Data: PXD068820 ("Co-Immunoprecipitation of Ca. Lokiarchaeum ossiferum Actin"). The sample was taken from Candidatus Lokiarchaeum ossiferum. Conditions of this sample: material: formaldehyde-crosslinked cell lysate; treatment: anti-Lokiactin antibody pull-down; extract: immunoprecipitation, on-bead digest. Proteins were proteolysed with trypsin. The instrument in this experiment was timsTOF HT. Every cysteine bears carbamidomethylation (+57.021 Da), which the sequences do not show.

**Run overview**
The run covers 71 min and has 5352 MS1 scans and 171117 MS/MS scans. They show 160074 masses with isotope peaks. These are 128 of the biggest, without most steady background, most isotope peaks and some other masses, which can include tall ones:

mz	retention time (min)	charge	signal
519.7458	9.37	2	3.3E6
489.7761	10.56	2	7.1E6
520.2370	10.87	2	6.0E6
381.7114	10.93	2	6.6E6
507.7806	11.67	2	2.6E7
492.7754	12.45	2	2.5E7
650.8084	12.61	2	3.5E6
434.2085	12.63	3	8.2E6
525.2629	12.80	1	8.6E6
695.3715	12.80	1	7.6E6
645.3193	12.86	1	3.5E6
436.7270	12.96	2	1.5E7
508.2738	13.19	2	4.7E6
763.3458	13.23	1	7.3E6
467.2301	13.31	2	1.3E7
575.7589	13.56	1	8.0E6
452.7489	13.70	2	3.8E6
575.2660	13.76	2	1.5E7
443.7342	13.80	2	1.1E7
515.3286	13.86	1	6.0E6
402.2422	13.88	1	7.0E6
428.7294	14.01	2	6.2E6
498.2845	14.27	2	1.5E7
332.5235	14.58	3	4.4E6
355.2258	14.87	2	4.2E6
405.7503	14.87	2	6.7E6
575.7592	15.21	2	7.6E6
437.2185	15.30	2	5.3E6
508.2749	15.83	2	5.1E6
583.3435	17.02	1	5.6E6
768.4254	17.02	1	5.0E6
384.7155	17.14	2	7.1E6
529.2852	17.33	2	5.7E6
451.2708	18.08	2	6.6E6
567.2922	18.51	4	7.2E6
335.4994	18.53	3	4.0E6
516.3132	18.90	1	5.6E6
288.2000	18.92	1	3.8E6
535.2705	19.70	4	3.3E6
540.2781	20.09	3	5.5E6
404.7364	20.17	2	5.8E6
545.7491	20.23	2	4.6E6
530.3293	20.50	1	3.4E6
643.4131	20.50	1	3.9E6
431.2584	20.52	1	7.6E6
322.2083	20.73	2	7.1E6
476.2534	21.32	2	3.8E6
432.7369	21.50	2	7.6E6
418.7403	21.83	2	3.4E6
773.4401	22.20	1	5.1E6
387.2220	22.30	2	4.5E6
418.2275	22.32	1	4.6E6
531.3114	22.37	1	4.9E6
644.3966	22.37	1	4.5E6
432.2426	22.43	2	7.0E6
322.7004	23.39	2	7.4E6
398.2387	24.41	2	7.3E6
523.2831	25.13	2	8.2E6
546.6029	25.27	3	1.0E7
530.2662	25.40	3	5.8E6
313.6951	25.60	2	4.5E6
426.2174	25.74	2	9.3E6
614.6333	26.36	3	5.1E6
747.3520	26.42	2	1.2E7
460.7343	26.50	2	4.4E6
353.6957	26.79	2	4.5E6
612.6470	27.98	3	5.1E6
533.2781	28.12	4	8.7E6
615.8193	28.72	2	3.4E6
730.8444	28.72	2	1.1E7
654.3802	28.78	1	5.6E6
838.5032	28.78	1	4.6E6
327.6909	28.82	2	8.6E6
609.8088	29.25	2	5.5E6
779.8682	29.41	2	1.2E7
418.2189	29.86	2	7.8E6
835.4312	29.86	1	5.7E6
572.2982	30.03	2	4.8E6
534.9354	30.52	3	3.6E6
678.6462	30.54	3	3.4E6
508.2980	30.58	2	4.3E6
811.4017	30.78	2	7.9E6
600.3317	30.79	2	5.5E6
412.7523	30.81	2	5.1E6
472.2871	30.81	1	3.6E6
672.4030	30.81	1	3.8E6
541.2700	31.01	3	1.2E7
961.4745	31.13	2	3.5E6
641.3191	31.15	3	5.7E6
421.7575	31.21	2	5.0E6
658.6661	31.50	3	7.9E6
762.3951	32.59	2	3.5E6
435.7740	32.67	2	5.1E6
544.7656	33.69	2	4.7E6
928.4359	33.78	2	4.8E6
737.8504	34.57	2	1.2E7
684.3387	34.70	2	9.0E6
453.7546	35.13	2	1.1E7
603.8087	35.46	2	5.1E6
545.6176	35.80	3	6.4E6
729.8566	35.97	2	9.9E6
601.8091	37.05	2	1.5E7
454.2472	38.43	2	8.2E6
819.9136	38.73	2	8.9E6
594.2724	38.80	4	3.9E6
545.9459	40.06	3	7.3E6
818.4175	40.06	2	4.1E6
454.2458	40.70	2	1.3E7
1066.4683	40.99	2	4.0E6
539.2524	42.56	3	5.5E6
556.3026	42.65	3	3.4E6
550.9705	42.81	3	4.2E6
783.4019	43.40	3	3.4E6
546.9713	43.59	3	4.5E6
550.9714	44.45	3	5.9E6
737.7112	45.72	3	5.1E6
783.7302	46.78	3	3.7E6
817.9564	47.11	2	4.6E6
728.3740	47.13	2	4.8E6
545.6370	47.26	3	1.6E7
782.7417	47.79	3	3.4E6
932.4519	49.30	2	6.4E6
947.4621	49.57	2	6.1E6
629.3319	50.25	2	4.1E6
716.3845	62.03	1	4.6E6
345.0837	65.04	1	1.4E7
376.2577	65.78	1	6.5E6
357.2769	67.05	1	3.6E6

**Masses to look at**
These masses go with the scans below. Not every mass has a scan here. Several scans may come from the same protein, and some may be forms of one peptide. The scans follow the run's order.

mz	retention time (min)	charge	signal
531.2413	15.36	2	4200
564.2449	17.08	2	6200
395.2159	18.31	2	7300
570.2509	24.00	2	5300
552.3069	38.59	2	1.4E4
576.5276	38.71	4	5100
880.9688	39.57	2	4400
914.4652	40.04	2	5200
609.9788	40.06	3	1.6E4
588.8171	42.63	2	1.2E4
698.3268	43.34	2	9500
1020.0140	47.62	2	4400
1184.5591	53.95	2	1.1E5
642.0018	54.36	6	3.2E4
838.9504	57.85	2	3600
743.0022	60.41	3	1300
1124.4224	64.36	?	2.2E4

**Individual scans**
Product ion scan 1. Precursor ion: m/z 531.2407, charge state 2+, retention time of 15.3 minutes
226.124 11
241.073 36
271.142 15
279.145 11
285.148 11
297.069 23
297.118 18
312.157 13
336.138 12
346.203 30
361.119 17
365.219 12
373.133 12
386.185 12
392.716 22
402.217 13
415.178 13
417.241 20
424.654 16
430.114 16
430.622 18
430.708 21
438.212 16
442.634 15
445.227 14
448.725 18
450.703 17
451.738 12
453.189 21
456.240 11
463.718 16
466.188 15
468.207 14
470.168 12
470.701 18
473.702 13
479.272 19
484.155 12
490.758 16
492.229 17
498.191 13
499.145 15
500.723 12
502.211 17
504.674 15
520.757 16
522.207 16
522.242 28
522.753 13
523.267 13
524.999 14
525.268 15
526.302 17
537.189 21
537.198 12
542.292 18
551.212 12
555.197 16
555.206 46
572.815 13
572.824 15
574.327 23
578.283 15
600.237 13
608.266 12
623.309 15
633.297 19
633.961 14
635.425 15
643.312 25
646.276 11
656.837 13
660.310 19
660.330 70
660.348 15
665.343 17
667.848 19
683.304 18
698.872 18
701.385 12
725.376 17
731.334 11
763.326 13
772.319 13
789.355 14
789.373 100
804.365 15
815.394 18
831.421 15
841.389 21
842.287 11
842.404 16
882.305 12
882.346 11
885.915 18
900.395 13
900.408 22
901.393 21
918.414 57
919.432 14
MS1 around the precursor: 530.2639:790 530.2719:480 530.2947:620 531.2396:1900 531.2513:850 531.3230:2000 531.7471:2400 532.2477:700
Proposed peptide: (ac)-TEEENAAQK
Certainty: 95%
Assigned peaks:
mz,ion
789.373,y_7
660.330,y_6
918.414,y_8
346.203,y_3
522.242,p-H2O^2
643.312,y_6-NH3
900.408,y_8-H2O
901.393,y_8-NH3
417.241,y_4
450.703,y_8-H2O^2
373.133,internal EEN
386.185,y_7-H2O^2

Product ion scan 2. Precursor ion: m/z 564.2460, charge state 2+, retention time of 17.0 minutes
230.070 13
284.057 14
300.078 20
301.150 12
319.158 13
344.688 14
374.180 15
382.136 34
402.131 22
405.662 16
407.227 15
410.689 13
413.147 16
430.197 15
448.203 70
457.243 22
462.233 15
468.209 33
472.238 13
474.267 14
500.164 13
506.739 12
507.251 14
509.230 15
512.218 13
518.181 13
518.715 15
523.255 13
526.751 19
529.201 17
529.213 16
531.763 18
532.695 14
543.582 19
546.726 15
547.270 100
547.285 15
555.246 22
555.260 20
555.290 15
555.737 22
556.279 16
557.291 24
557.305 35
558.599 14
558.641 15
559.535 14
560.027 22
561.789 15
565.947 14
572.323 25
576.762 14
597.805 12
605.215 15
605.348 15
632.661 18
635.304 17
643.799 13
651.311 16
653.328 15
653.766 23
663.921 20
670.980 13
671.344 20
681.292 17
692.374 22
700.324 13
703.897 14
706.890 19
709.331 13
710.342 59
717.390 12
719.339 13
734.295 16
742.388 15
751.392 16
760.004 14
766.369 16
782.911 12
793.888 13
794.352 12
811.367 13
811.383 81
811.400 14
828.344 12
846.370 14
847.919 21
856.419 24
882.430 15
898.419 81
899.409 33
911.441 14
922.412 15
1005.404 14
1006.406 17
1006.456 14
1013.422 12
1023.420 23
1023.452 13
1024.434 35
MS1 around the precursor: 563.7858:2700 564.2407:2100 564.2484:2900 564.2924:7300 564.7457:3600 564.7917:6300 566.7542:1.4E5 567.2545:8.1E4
Proposed peptide: NDSTYVEDGK
Certainty: 99%
Assigned peaks:
mz,ion
547.270,y_5
898.419,y_8
811.383,y_7
448.203,y_4
710.342,y_6
555.246,p-H2O^2
555.737,p-NH3^2
300.078,b_3-NH3
430.197,y_4-H2O
319.158,y_3
794.352,y_7-NH3
301.150,y_3-H2O
1013.422,y_9

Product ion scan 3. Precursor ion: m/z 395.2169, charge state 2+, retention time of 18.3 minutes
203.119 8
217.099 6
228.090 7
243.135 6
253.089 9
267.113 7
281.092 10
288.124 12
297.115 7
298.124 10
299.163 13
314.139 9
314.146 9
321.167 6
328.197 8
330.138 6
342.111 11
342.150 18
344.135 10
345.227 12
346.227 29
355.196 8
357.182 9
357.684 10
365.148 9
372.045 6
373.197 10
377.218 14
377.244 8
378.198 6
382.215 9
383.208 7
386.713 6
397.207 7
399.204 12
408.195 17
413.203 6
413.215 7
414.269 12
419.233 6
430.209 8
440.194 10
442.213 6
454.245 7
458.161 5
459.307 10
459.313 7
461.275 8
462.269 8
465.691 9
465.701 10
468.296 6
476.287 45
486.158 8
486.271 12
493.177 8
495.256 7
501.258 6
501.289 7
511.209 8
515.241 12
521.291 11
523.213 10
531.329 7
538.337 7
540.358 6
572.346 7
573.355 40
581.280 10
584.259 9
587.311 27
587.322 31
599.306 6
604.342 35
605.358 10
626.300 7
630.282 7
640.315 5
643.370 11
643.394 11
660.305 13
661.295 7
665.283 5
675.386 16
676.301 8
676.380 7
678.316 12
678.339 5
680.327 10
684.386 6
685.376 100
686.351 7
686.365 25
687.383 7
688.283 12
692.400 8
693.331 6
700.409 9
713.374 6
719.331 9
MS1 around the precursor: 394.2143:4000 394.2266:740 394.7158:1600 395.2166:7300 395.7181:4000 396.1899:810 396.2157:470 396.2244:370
Proposed peptide: NAQVMVK
Certainty: 95%
Assigned peaks:
mz,ion
476.287,y_4
604.342,y_5
587.322,y_5-NH3
675.386,y_6
377.218,y_3
314.146,b_3
297.115,b_3-NH3
626.300,b_6-NH3
413.215,b_4

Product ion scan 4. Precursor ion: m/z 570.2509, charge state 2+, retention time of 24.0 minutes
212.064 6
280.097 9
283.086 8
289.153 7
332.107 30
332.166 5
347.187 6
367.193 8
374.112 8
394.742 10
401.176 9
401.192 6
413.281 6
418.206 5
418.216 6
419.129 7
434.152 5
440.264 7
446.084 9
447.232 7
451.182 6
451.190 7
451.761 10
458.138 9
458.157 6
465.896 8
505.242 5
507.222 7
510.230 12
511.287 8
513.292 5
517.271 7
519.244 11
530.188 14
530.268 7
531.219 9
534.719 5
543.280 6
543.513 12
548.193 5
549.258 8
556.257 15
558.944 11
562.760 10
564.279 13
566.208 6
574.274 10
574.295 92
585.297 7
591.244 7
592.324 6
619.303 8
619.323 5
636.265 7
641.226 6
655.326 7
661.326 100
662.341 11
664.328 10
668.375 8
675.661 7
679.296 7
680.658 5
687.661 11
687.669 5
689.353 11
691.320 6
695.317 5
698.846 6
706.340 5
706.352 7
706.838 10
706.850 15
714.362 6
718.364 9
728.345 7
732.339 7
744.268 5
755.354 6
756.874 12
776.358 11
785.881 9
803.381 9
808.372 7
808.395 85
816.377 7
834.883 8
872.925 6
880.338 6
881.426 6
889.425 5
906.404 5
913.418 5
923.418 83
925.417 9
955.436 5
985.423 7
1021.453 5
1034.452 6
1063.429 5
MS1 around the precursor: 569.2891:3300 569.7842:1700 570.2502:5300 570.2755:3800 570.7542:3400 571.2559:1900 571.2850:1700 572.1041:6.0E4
Proposed peptide: SEDFSGVENR
Certainty: 99%
Assigned peaks:
mz,ion
661.326,y_6
574.295,y_5
808.395,y_7
923.418,y_8
332.107,b_3
401.176,y_3-NH3
517.271,y_4
566.208,b_5
1034.452,y_9-H2O
418.206,y_3
548.193,b_5-H2O
906.404,y_8-NH3

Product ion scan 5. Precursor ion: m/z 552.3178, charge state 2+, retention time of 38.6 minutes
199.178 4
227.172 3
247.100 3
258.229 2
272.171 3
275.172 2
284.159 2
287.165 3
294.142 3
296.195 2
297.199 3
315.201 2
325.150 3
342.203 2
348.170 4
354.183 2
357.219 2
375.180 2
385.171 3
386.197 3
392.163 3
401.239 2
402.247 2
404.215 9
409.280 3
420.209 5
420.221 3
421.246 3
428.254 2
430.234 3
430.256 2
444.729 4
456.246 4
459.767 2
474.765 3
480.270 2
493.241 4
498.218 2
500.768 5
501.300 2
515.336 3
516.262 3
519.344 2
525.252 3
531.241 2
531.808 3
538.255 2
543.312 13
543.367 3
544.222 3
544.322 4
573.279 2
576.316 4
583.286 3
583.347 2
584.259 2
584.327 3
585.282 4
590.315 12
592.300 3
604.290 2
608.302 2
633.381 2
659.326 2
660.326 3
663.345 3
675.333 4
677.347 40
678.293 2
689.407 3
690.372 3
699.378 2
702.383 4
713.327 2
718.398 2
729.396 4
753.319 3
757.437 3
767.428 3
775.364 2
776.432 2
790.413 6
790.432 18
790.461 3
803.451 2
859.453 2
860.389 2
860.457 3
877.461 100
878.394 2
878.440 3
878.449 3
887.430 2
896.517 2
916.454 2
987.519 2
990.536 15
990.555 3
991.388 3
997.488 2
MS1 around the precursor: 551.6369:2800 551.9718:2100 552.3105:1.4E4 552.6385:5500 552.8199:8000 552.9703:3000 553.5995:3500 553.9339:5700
Proposed peptide: LLSLSSVEQK
Certainty: 99%
Assigned peaks:
mz,ion
877.461,y_8
677.347,y_6
790.432,y_7
543.312,p-H2O^2
590.315,y_5
404.215,y_3
199.178,a_2
660.326,y_6-NH3
990.555,y_9
430.234,y_8-H2O^2
409.280,b_4-H2O
275.172,y_2
583.347,b_6-H2O
859.453,y_8-H2O
296.195,b_3-H2O
401.239,internal LSLS

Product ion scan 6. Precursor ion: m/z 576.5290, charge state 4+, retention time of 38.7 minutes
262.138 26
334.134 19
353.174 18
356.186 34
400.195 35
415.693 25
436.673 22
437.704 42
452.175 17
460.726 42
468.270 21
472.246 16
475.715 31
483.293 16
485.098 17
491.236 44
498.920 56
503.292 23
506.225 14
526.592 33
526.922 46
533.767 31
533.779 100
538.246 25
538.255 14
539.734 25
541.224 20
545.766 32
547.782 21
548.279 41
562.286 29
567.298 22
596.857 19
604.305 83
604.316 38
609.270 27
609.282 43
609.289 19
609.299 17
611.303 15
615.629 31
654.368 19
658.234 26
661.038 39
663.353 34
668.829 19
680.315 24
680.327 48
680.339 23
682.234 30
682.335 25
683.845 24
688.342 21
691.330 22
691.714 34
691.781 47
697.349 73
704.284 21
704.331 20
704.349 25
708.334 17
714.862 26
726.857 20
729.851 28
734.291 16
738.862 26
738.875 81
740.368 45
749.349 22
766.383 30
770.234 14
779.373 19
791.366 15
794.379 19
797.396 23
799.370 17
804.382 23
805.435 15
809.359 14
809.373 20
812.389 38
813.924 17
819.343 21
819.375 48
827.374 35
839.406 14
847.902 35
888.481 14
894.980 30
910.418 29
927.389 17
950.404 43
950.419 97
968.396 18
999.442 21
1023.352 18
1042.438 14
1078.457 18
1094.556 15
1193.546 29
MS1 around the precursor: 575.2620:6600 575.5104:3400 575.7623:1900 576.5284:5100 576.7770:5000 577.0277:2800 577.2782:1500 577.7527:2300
Proposed peptide: RQFEEHPGILEGTEAADFEK
Certainty: 99%
Assigned peaks:
mz,ion
697.349,b_12^2
498.920,b_13^3
680.327,y_6
491.236,b_8^2
950.404,y_9-NH3
812.389,b_14^2
604.316,b_10^2
827.374,b_6
847.902,b_15^2
475.715,y_9-NH3^2
910.418,y_8
729.851,y_14-H2O^2
738.862,y_14^2
539.734,y_10-H2O^2
547.782,b_9^2
688.342,b_12-H2O^2
809.373,y_7
668.829,b_11^2
609.289,y_5
1078.457,y_10-H2O
1094.556,b_9
791.366,y_7-H2O
538.255,y_4
839.406,b_15-NH3^2

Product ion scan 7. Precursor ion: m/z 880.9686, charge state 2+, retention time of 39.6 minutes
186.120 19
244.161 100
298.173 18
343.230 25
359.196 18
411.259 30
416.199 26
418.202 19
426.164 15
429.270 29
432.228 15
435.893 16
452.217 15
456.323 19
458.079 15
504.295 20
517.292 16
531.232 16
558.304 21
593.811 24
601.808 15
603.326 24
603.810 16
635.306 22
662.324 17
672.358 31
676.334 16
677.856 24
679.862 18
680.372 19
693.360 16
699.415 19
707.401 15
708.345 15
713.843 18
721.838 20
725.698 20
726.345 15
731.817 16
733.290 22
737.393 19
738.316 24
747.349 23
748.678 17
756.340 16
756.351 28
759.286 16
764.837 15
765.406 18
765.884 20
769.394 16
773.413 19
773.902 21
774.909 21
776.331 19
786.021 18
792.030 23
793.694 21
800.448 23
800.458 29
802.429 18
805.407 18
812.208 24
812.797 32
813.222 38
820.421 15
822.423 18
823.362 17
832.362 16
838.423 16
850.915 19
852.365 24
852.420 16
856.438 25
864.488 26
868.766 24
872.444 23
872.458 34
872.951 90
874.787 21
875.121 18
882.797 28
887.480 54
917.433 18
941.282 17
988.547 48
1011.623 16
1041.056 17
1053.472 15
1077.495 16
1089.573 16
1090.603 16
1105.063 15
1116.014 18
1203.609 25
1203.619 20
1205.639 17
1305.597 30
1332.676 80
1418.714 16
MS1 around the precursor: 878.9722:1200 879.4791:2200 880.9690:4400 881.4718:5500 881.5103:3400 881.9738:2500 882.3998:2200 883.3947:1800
Proposed peptide: TITIENTTSTNEIVPK
Certainty: 99%
Assigned peaks:
mz,ion
244.161,y_2
1332.676,y_12
887.480,y_8
988.547,y_9
872.458,p-NH3^2
672.358,b_6
411.259,b_4-H2O
1305.597,b_12
429.270,b_4
343.230,y_3
856.438,b_8-H2O
593.811,y_11-NH3^2
800.448,y_7
558.304,b_5
773.902,y_14^2
1203.619,y_11
773.413,b_7
699.415,y_6
456.323,y_4
298.173,b_3-H2O
1418.714,b_13
1089.573,y_10

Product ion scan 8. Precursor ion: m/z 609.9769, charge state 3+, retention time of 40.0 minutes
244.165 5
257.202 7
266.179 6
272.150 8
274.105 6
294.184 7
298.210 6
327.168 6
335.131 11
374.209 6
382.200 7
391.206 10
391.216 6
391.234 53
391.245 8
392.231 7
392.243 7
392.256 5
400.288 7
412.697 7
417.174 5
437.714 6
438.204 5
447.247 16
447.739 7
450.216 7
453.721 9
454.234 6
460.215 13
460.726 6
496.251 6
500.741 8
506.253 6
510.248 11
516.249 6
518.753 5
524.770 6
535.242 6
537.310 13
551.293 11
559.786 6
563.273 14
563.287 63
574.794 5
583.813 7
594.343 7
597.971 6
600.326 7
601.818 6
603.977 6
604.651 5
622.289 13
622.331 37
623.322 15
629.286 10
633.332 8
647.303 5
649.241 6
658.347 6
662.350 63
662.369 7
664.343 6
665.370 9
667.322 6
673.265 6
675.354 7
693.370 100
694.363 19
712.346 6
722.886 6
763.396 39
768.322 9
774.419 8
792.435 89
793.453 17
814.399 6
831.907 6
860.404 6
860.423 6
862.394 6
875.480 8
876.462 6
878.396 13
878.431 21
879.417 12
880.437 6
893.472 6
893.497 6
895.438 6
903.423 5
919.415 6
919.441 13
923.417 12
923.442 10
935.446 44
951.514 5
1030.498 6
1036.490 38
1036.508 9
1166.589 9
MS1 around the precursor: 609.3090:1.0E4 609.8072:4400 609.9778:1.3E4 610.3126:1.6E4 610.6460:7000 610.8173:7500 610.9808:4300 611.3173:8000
Proposed peptide: GTLAHAAAVTGDTVGDPFK
Certainty: 99%
Assigned peaks:
mz,ion
693.370,b_8
792.435,b_9
662.350,y_6
563.287,y_5
391.234,y_3
935.446,y_9
763.396,y_7
1036.490,y_10
622.331,b_7
878.431,y_8
447.247,b_10^2
551.293,b_6
1166.589,b_13
665.370,a_8
875.480,b_10-H2O
633.332,b_14^2
774.419,b_9-H2O
294.184,y_2
382.200,y_7^2
675.354,b_8-H2O
506.253,y_4
603.977,p-H2O^3
893.472,b_10
274.105,internal TGD
374.209,y_3-NH3
860.423,y_8-H2O
244.165,a_3
417.174,internal GDPF
574.794,b_13-H2O^2
518.753,y_10^2

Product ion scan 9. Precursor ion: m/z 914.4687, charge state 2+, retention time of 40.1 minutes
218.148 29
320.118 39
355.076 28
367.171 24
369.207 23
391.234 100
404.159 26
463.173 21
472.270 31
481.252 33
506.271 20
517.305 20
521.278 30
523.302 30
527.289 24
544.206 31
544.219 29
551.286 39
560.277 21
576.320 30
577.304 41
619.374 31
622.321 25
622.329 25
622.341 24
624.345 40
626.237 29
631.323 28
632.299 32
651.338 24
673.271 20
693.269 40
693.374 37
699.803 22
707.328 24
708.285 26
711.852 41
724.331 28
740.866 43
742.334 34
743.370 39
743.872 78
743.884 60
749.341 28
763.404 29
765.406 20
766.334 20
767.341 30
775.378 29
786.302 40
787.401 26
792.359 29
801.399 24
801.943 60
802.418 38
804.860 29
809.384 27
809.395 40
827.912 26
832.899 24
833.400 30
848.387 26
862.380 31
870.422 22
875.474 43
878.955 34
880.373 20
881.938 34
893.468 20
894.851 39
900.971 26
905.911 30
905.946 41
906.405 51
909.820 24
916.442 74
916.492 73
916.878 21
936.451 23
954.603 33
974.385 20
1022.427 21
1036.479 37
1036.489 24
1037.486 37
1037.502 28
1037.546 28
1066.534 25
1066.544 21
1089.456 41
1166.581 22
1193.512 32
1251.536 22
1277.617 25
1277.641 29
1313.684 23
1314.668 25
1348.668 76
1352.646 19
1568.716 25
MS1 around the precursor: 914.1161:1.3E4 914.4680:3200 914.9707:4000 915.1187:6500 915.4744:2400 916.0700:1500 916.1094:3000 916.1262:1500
The same neutral mass as scan 8, in a different charge state and at about the same time. The peaks in common include scan 8's b_6, b_7, b_8, b_10, b_13, y_3, y_7 and y_10.
Proposed peptide: GTLAHAAAVTGDTVGDPFK
Certainty: 99%
Assigned peaks:
mz,ion
391.234,y_3
1348.668,y_14
875.474,b_10-H2O
905.946,p-NH3^2
551.286,b_6
743.370,y_15^2
693.374,b_8
523.302,a_6
763.404,y_7
1277.641,y_13
622.329,b_7
1036.489,y_10
1166.581,b_13
893.468,b_10

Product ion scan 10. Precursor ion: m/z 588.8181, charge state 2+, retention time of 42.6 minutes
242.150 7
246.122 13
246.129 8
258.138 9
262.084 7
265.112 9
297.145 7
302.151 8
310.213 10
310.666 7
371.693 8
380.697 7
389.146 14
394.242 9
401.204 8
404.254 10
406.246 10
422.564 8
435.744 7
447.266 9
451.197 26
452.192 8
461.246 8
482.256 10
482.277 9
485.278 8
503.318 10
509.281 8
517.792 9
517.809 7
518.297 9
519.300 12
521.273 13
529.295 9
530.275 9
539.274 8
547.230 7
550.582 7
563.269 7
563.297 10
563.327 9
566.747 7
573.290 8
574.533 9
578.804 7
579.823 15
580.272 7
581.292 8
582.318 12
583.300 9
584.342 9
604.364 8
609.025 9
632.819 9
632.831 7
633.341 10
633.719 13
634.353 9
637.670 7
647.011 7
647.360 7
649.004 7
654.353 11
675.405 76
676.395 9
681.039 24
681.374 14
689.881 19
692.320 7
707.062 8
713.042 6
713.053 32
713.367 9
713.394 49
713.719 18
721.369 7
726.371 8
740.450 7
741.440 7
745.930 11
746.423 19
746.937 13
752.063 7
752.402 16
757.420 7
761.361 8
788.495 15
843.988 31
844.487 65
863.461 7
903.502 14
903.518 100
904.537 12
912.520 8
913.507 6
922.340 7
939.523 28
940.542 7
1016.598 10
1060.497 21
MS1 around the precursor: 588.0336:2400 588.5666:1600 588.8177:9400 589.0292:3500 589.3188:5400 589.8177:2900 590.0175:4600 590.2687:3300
Proposed peptide: CIDIATVGSLK
Certainty: 99%
Assigned peaks:
mz,ion
903.518,y_9
675.405,y_7
788.495,y_8
579.823,p-H2O^2
389.146,b_3
404.254,y_4
1016.598,y_10
503.318,y_5
246.129,a_2
604.364,y_6
401.204,internal DIAT

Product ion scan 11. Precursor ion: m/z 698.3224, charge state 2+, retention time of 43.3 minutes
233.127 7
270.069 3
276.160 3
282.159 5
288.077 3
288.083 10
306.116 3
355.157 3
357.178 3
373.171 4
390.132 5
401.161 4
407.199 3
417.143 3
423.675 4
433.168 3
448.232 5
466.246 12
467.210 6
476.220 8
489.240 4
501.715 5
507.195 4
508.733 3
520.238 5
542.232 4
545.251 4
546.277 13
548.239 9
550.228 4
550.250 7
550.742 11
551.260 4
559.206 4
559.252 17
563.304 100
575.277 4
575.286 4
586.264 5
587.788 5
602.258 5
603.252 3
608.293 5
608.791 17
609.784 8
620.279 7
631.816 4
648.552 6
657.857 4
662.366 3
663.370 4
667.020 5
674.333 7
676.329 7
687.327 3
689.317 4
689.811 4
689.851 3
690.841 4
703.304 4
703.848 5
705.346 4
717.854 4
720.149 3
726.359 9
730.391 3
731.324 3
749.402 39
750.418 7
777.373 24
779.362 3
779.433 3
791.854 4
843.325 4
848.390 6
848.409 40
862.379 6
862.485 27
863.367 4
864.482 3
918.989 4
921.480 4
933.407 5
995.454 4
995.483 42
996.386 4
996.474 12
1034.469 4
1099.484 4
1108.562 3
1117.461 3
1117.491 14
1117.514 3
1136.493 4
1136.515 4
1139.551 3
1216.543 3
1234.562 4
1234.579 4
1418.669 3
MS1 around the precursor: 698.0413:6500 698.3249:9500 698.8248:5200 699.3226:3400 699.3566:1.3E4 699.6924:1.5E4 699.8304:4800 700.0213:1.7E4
Proposed peptide: DGDIFATTDLGDR
Certainty: 99%
Assigned peaks:
mz,ion
995.483,y_9
848.409,y_8
777.373,y_7
546.277,y_10-NH3^2
288.083,b_3
548.239,b_5
676.329,y_6
520.238,a_5
401.161,b_4
489.240,y_9-H2O^2
373.171,a_4
575.277,y_5
689.317,p-H2O^2
689.811,p-NH3^2
1108.562,y_10
270.069,b_3-H2O

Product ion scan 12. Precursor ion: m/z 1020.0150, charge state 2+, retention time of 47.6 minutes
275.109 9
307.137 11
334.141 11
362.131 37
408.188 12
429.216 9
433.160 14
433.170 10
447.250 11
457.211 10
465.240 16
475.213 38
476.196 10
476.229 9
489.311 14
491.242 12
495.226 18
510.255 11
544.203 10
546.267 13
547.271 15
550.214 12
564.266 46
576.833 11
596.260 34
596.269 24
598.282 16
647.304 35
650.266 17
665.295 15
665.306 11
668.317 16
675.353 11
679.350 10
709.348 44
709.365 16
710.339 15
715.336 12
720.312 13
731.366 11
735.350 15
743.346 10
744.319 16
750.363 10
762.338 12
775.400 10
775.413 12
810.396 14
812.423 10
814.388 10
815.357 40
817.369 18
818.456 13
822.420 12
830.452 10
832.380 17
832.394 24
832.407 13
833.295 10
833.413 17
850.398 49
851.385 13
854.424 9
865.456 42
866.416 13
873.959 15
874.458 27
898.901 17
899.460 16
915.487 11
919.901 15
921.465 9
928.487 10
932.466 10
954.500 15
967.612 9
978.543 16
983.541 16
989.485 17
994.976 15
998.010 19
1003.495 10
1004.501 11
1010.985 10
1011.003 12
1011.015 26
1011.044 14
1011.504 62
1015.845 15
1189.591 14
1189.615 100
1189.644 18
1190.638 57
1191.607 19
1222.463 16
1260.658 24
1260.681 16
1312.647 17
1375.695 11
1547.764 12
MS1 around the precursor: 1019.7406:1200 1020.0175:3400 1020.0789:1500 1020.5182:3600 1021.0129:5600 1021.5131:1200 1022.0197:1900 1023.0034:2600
Proposed peptide: EYSIATNAPNLGVITSTCK
Certainty: 99%
Assigned peaks:
mz,ion
1189.615,y_11
1011.504,p-NH3^2
850.398,b_8
564.266,b_5
709.348,y_6
865.456,y_8
475.213,b_4-H2O
362.131,b_3-H2O
647.304,b_6-H2O
874.458,y_17^2 M+1
1260.658,y_12
596.269,y_5
495.226,y_4
1312.647,b_13-H2O
832.380,b_8-H2O
978.543,y_9
873.959,y_17^2
762.338,b_7-NH3
1011.003,p-H2O^2
408.188,y_3
665.306,b_6
679.350,y_13-NH3^2
830.452,y_16^2

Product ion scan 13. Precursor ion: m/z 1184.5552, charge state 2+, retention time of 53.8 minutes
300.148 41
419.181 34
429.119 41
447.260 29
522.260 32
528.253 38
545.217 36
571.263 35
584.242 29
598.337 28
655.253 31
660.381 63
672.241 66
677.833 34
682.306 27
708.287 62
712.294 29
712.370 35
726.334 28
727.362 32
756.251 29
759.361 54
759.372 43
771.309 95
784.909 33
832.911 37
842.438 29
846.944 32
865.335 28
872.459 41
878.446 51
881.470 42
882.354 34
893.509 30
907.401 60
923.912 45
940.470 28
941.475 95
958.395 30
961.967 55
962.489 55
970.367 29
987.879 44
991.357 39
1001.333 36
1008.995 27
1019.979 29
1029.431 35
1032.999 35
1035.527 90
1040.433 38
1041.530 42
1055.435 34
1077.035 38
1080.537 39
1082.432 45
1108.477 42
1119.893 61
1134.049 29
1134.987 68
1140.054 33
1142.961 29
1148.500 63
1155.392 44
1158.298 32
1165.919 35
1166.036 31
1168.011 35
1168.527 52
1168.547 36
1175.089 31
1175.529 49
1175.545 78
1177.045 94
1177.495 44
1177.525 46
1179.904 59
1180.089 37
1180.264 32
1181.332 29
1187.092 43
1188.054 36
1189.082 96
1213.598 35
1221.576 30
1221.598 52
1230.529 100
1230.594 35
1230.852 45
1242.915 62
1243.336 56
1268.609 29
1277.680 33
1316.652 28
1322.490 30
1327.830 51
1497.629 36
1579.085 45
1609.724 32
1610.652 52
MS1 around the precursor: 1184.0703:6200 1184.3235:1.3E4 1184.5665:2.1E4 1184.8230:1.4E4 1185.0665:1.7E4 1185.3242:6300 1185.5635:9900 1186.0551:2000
Proposed peptide: SQDDPEVQFTWYINNEQVR
Certainty: 55%
Assigned peaks:
mz,ion
771.309,b_7
1035.527,y_8
1175.545,p-H2O^2
672.241,b_6
961.967,y_15^2
1221.598,y_9
759.372,y_6
429.119,b_4-NH3
872.459,y_7
1029.431,b_9-NH3
882.354,b_8-NH3
1609.724,b_13

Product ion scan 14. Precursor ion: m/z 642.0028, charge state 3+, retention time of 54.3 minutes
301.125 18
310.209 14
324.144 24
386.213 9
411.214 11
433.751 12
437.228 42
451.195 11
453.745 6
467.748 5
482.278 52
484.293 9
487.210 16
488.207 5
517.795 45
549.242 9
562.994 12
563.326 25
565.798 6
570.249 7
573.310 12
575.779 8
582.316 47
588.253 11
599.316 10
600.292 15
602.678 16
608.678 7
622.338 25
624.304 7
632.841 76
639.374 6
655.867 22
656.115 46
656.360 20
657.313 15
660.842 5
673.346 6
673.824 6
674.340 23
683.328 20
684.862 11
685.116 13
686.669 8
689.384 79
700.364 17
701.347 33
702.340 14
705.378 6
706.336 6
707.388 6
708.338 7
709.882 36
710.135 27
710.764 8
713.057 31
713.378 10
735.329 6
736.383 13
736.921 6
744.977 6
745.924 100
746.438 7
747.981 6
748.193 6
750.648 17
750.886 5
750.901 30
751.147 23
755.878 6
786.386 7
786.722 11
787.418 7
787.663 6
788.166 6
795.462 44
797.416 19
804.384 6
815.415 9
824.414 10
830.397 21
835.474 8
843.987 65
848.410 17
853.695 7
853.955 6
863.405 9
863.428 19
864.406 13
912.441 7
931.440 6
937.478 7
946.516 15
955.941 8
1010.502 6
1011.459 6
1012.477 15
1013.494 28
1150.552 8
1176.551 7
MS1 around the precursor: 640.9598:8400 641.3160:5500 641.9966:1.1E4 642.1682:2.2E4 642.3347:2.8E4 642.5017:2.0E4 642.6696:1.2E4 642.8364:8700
Proposed peptide: unidentified

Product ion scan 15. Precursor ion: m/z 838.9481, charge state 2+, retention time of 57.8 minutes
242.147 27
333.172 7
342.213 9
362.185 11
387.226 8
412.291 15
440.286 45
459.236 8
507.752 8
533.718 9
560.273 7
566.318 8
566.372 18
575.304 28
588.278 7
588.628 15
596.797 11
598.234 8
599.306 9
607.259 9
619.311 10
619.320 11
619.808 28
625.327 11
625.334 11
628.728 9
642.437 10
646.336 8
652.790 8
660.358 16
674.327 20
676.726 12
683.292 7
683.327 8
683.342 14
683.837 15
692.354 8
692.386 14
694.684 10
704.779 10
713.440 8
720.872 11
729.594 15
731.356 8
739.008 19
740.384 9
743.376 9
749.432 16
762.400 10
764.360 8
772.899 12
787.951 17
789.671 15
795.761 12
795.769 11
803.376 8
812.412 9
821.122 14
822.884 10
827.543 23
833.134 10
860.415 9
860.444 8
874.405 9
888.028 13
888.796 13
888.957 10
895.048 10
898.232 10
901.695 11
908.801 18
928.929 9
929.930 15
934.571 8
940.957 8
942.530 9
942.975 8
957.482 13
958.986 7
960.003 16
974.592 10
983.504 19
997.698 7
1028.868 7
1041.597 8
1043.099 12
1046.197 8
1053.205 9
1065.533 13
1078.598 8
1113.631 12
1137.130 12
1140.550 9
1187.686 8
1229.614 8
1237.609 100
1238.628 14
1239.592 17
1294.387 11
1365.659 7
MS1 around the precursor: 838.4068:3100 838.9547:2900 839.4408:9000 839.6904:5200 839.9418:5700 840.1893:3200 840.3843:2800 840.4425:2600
Proposed peptide: VVIQPFDGFVLEGEK
Certainty: 90%
Assigned peaks:
mz,ion
1237.609,y_11
440.286,b_4
575.304,y_5
674.327,y_12-H2O^2
412.291,a_4
683.342,y_12^2
619.311,y_11^2
1140.550,y_10
860.444,y_8-H2O
731.356,y_13-NH3^2
333.172,y_3
1365.659,y_12

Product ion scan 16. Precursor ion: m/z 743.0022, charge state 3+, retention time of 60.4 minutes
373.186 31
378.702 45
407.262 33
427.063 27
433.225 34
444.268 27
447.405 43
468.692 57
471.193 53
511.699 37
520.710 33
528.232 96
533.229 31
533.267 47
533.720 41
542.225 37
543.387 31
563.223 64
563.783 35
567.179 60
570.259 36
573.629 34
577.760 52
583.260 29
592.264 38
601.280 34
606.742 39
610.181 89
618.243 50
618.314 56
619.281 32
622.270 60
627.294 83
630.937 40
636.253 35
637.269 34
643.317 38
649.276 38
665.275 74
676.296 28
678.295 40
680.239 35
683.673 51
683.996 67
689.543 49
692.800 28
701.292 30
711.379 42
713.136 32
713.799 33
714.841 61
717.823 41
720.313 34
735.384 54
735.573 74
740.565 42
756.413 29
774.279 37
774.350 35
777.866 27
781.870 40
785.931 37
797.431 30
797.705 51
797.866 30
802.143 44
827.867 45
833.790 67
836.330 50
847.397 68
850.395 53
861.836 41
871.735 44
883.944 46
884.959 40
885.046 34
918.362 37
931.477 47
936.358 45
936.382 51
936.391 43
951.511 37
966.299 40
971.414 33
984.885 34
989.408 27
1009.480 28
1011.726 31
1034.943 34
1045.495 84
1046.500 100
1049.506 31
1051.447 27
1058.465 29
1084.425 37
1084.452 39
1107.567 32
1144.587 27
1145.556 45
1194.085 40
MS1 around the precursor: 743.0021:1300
Proposed peptide: RESDTMDTFVDSSWYFLK
Certainty: 99%
Assigned peaks:
mz,ion
1046.500,y_8 M+1
1045.495,y_8
468.692,b_8^2
471.193,b_4-NH3
936.382,b_8
378.702,y_5^2
533.720,b_9-NH3^2
649.276,b_11^2
918.362,b_8-H2O
542.225,b_9^2
563.783,y_9-H2O^2
720.313,b_6
407.262,y_3
971.414,y_16^2
533.229,b_9-H2O^2
373.186,b_3
756.413,y_5
583.260,b_10-NH3^2
692.800,b_12^2
1144.587,y_9

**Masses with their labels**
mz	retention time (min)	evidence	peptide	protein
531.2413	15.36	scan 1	(ac)-TEEENAAQK	DZANK-type domain-containing protein (A0ABY6HXH1)
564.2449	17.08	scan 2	NDSTYVEDGK	Exosome complex component Csl4 (A0ABY6HQ78)
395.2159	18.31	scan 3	NAQVMVK	hppA
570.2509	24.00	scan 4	SEDFSGVENR	Leucine--tRNA ligase (A0ABY6HPU6)
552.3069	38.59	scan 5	LLSLSSVEQK	DZANK-type domain-containing protein (A0ABY6HXH1)
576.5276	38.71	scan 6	RQFEEHPGILEGTEAADFEK	hppA
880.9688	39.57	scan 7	TITIENTTSTNEIVPK	Exosome complex component Csl4 (A0ABY6HQ78)
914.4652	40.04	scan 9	GTLAHAAAVTGDTVGDPFK	hppA
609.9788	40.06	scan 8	GTLAHAAAVTGDTVGDPFK	hppA
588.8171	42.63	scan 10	CIDIATVGSLK	hppA
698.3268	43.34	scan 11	DGDIFATTDLGDR	DZANK-type domain-containing protein (A0ABY6HXH1)
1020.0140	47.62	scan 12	EYSIATNAPNLGVITSTCK	Exosome complex component Csl4 (A0ABY6HQ78)
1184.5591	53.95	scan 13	SQDDPEVQFTWYINNEQVR (uncertain)	-
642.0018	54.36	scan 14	not assigned	-
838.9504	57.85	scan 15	VVIQPFDGFVLEGEK	Leucine--tRNA ligase (A0ABY6HPU6)
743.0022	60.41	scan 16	RESDTMDTFVDSSWYFLK	Leucine--tRNA ligase (A0ABY6HPU6)
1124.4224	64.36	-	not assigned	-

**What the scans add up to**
- Scans 1, 5 and 11: 3 peptides of DZANK-type domain-containing protein (NEF87_003832, A0ABY6HXH1). These scans cover residues 2-10 and 170-192 of its 358 residues.
- Scans 2, 7 and 12: 3 peptides of Exosome complex component Csl4 (NEF87_001958, A0ABY6HQ78). These scans cover residues 27-36, 53-68 and 140-158 of its 198 residues.
- Scans 3, 6, 8, 9 and 10: 4 peptides of K(+)-insensitive pyrophosphate-energized proton pump (hppA, A0ABY6HLR5). These scans cover residues 553-559, 563-593 and 659-677 of its 719 residues.
- Scans 4, 15 and 16: 3 peptides of Leucine--tRNA ligase (NEF87_001823, A0ABY6HPU6). These scans cover residues 359-373, 387-396 and 490-507 of its 938 residues.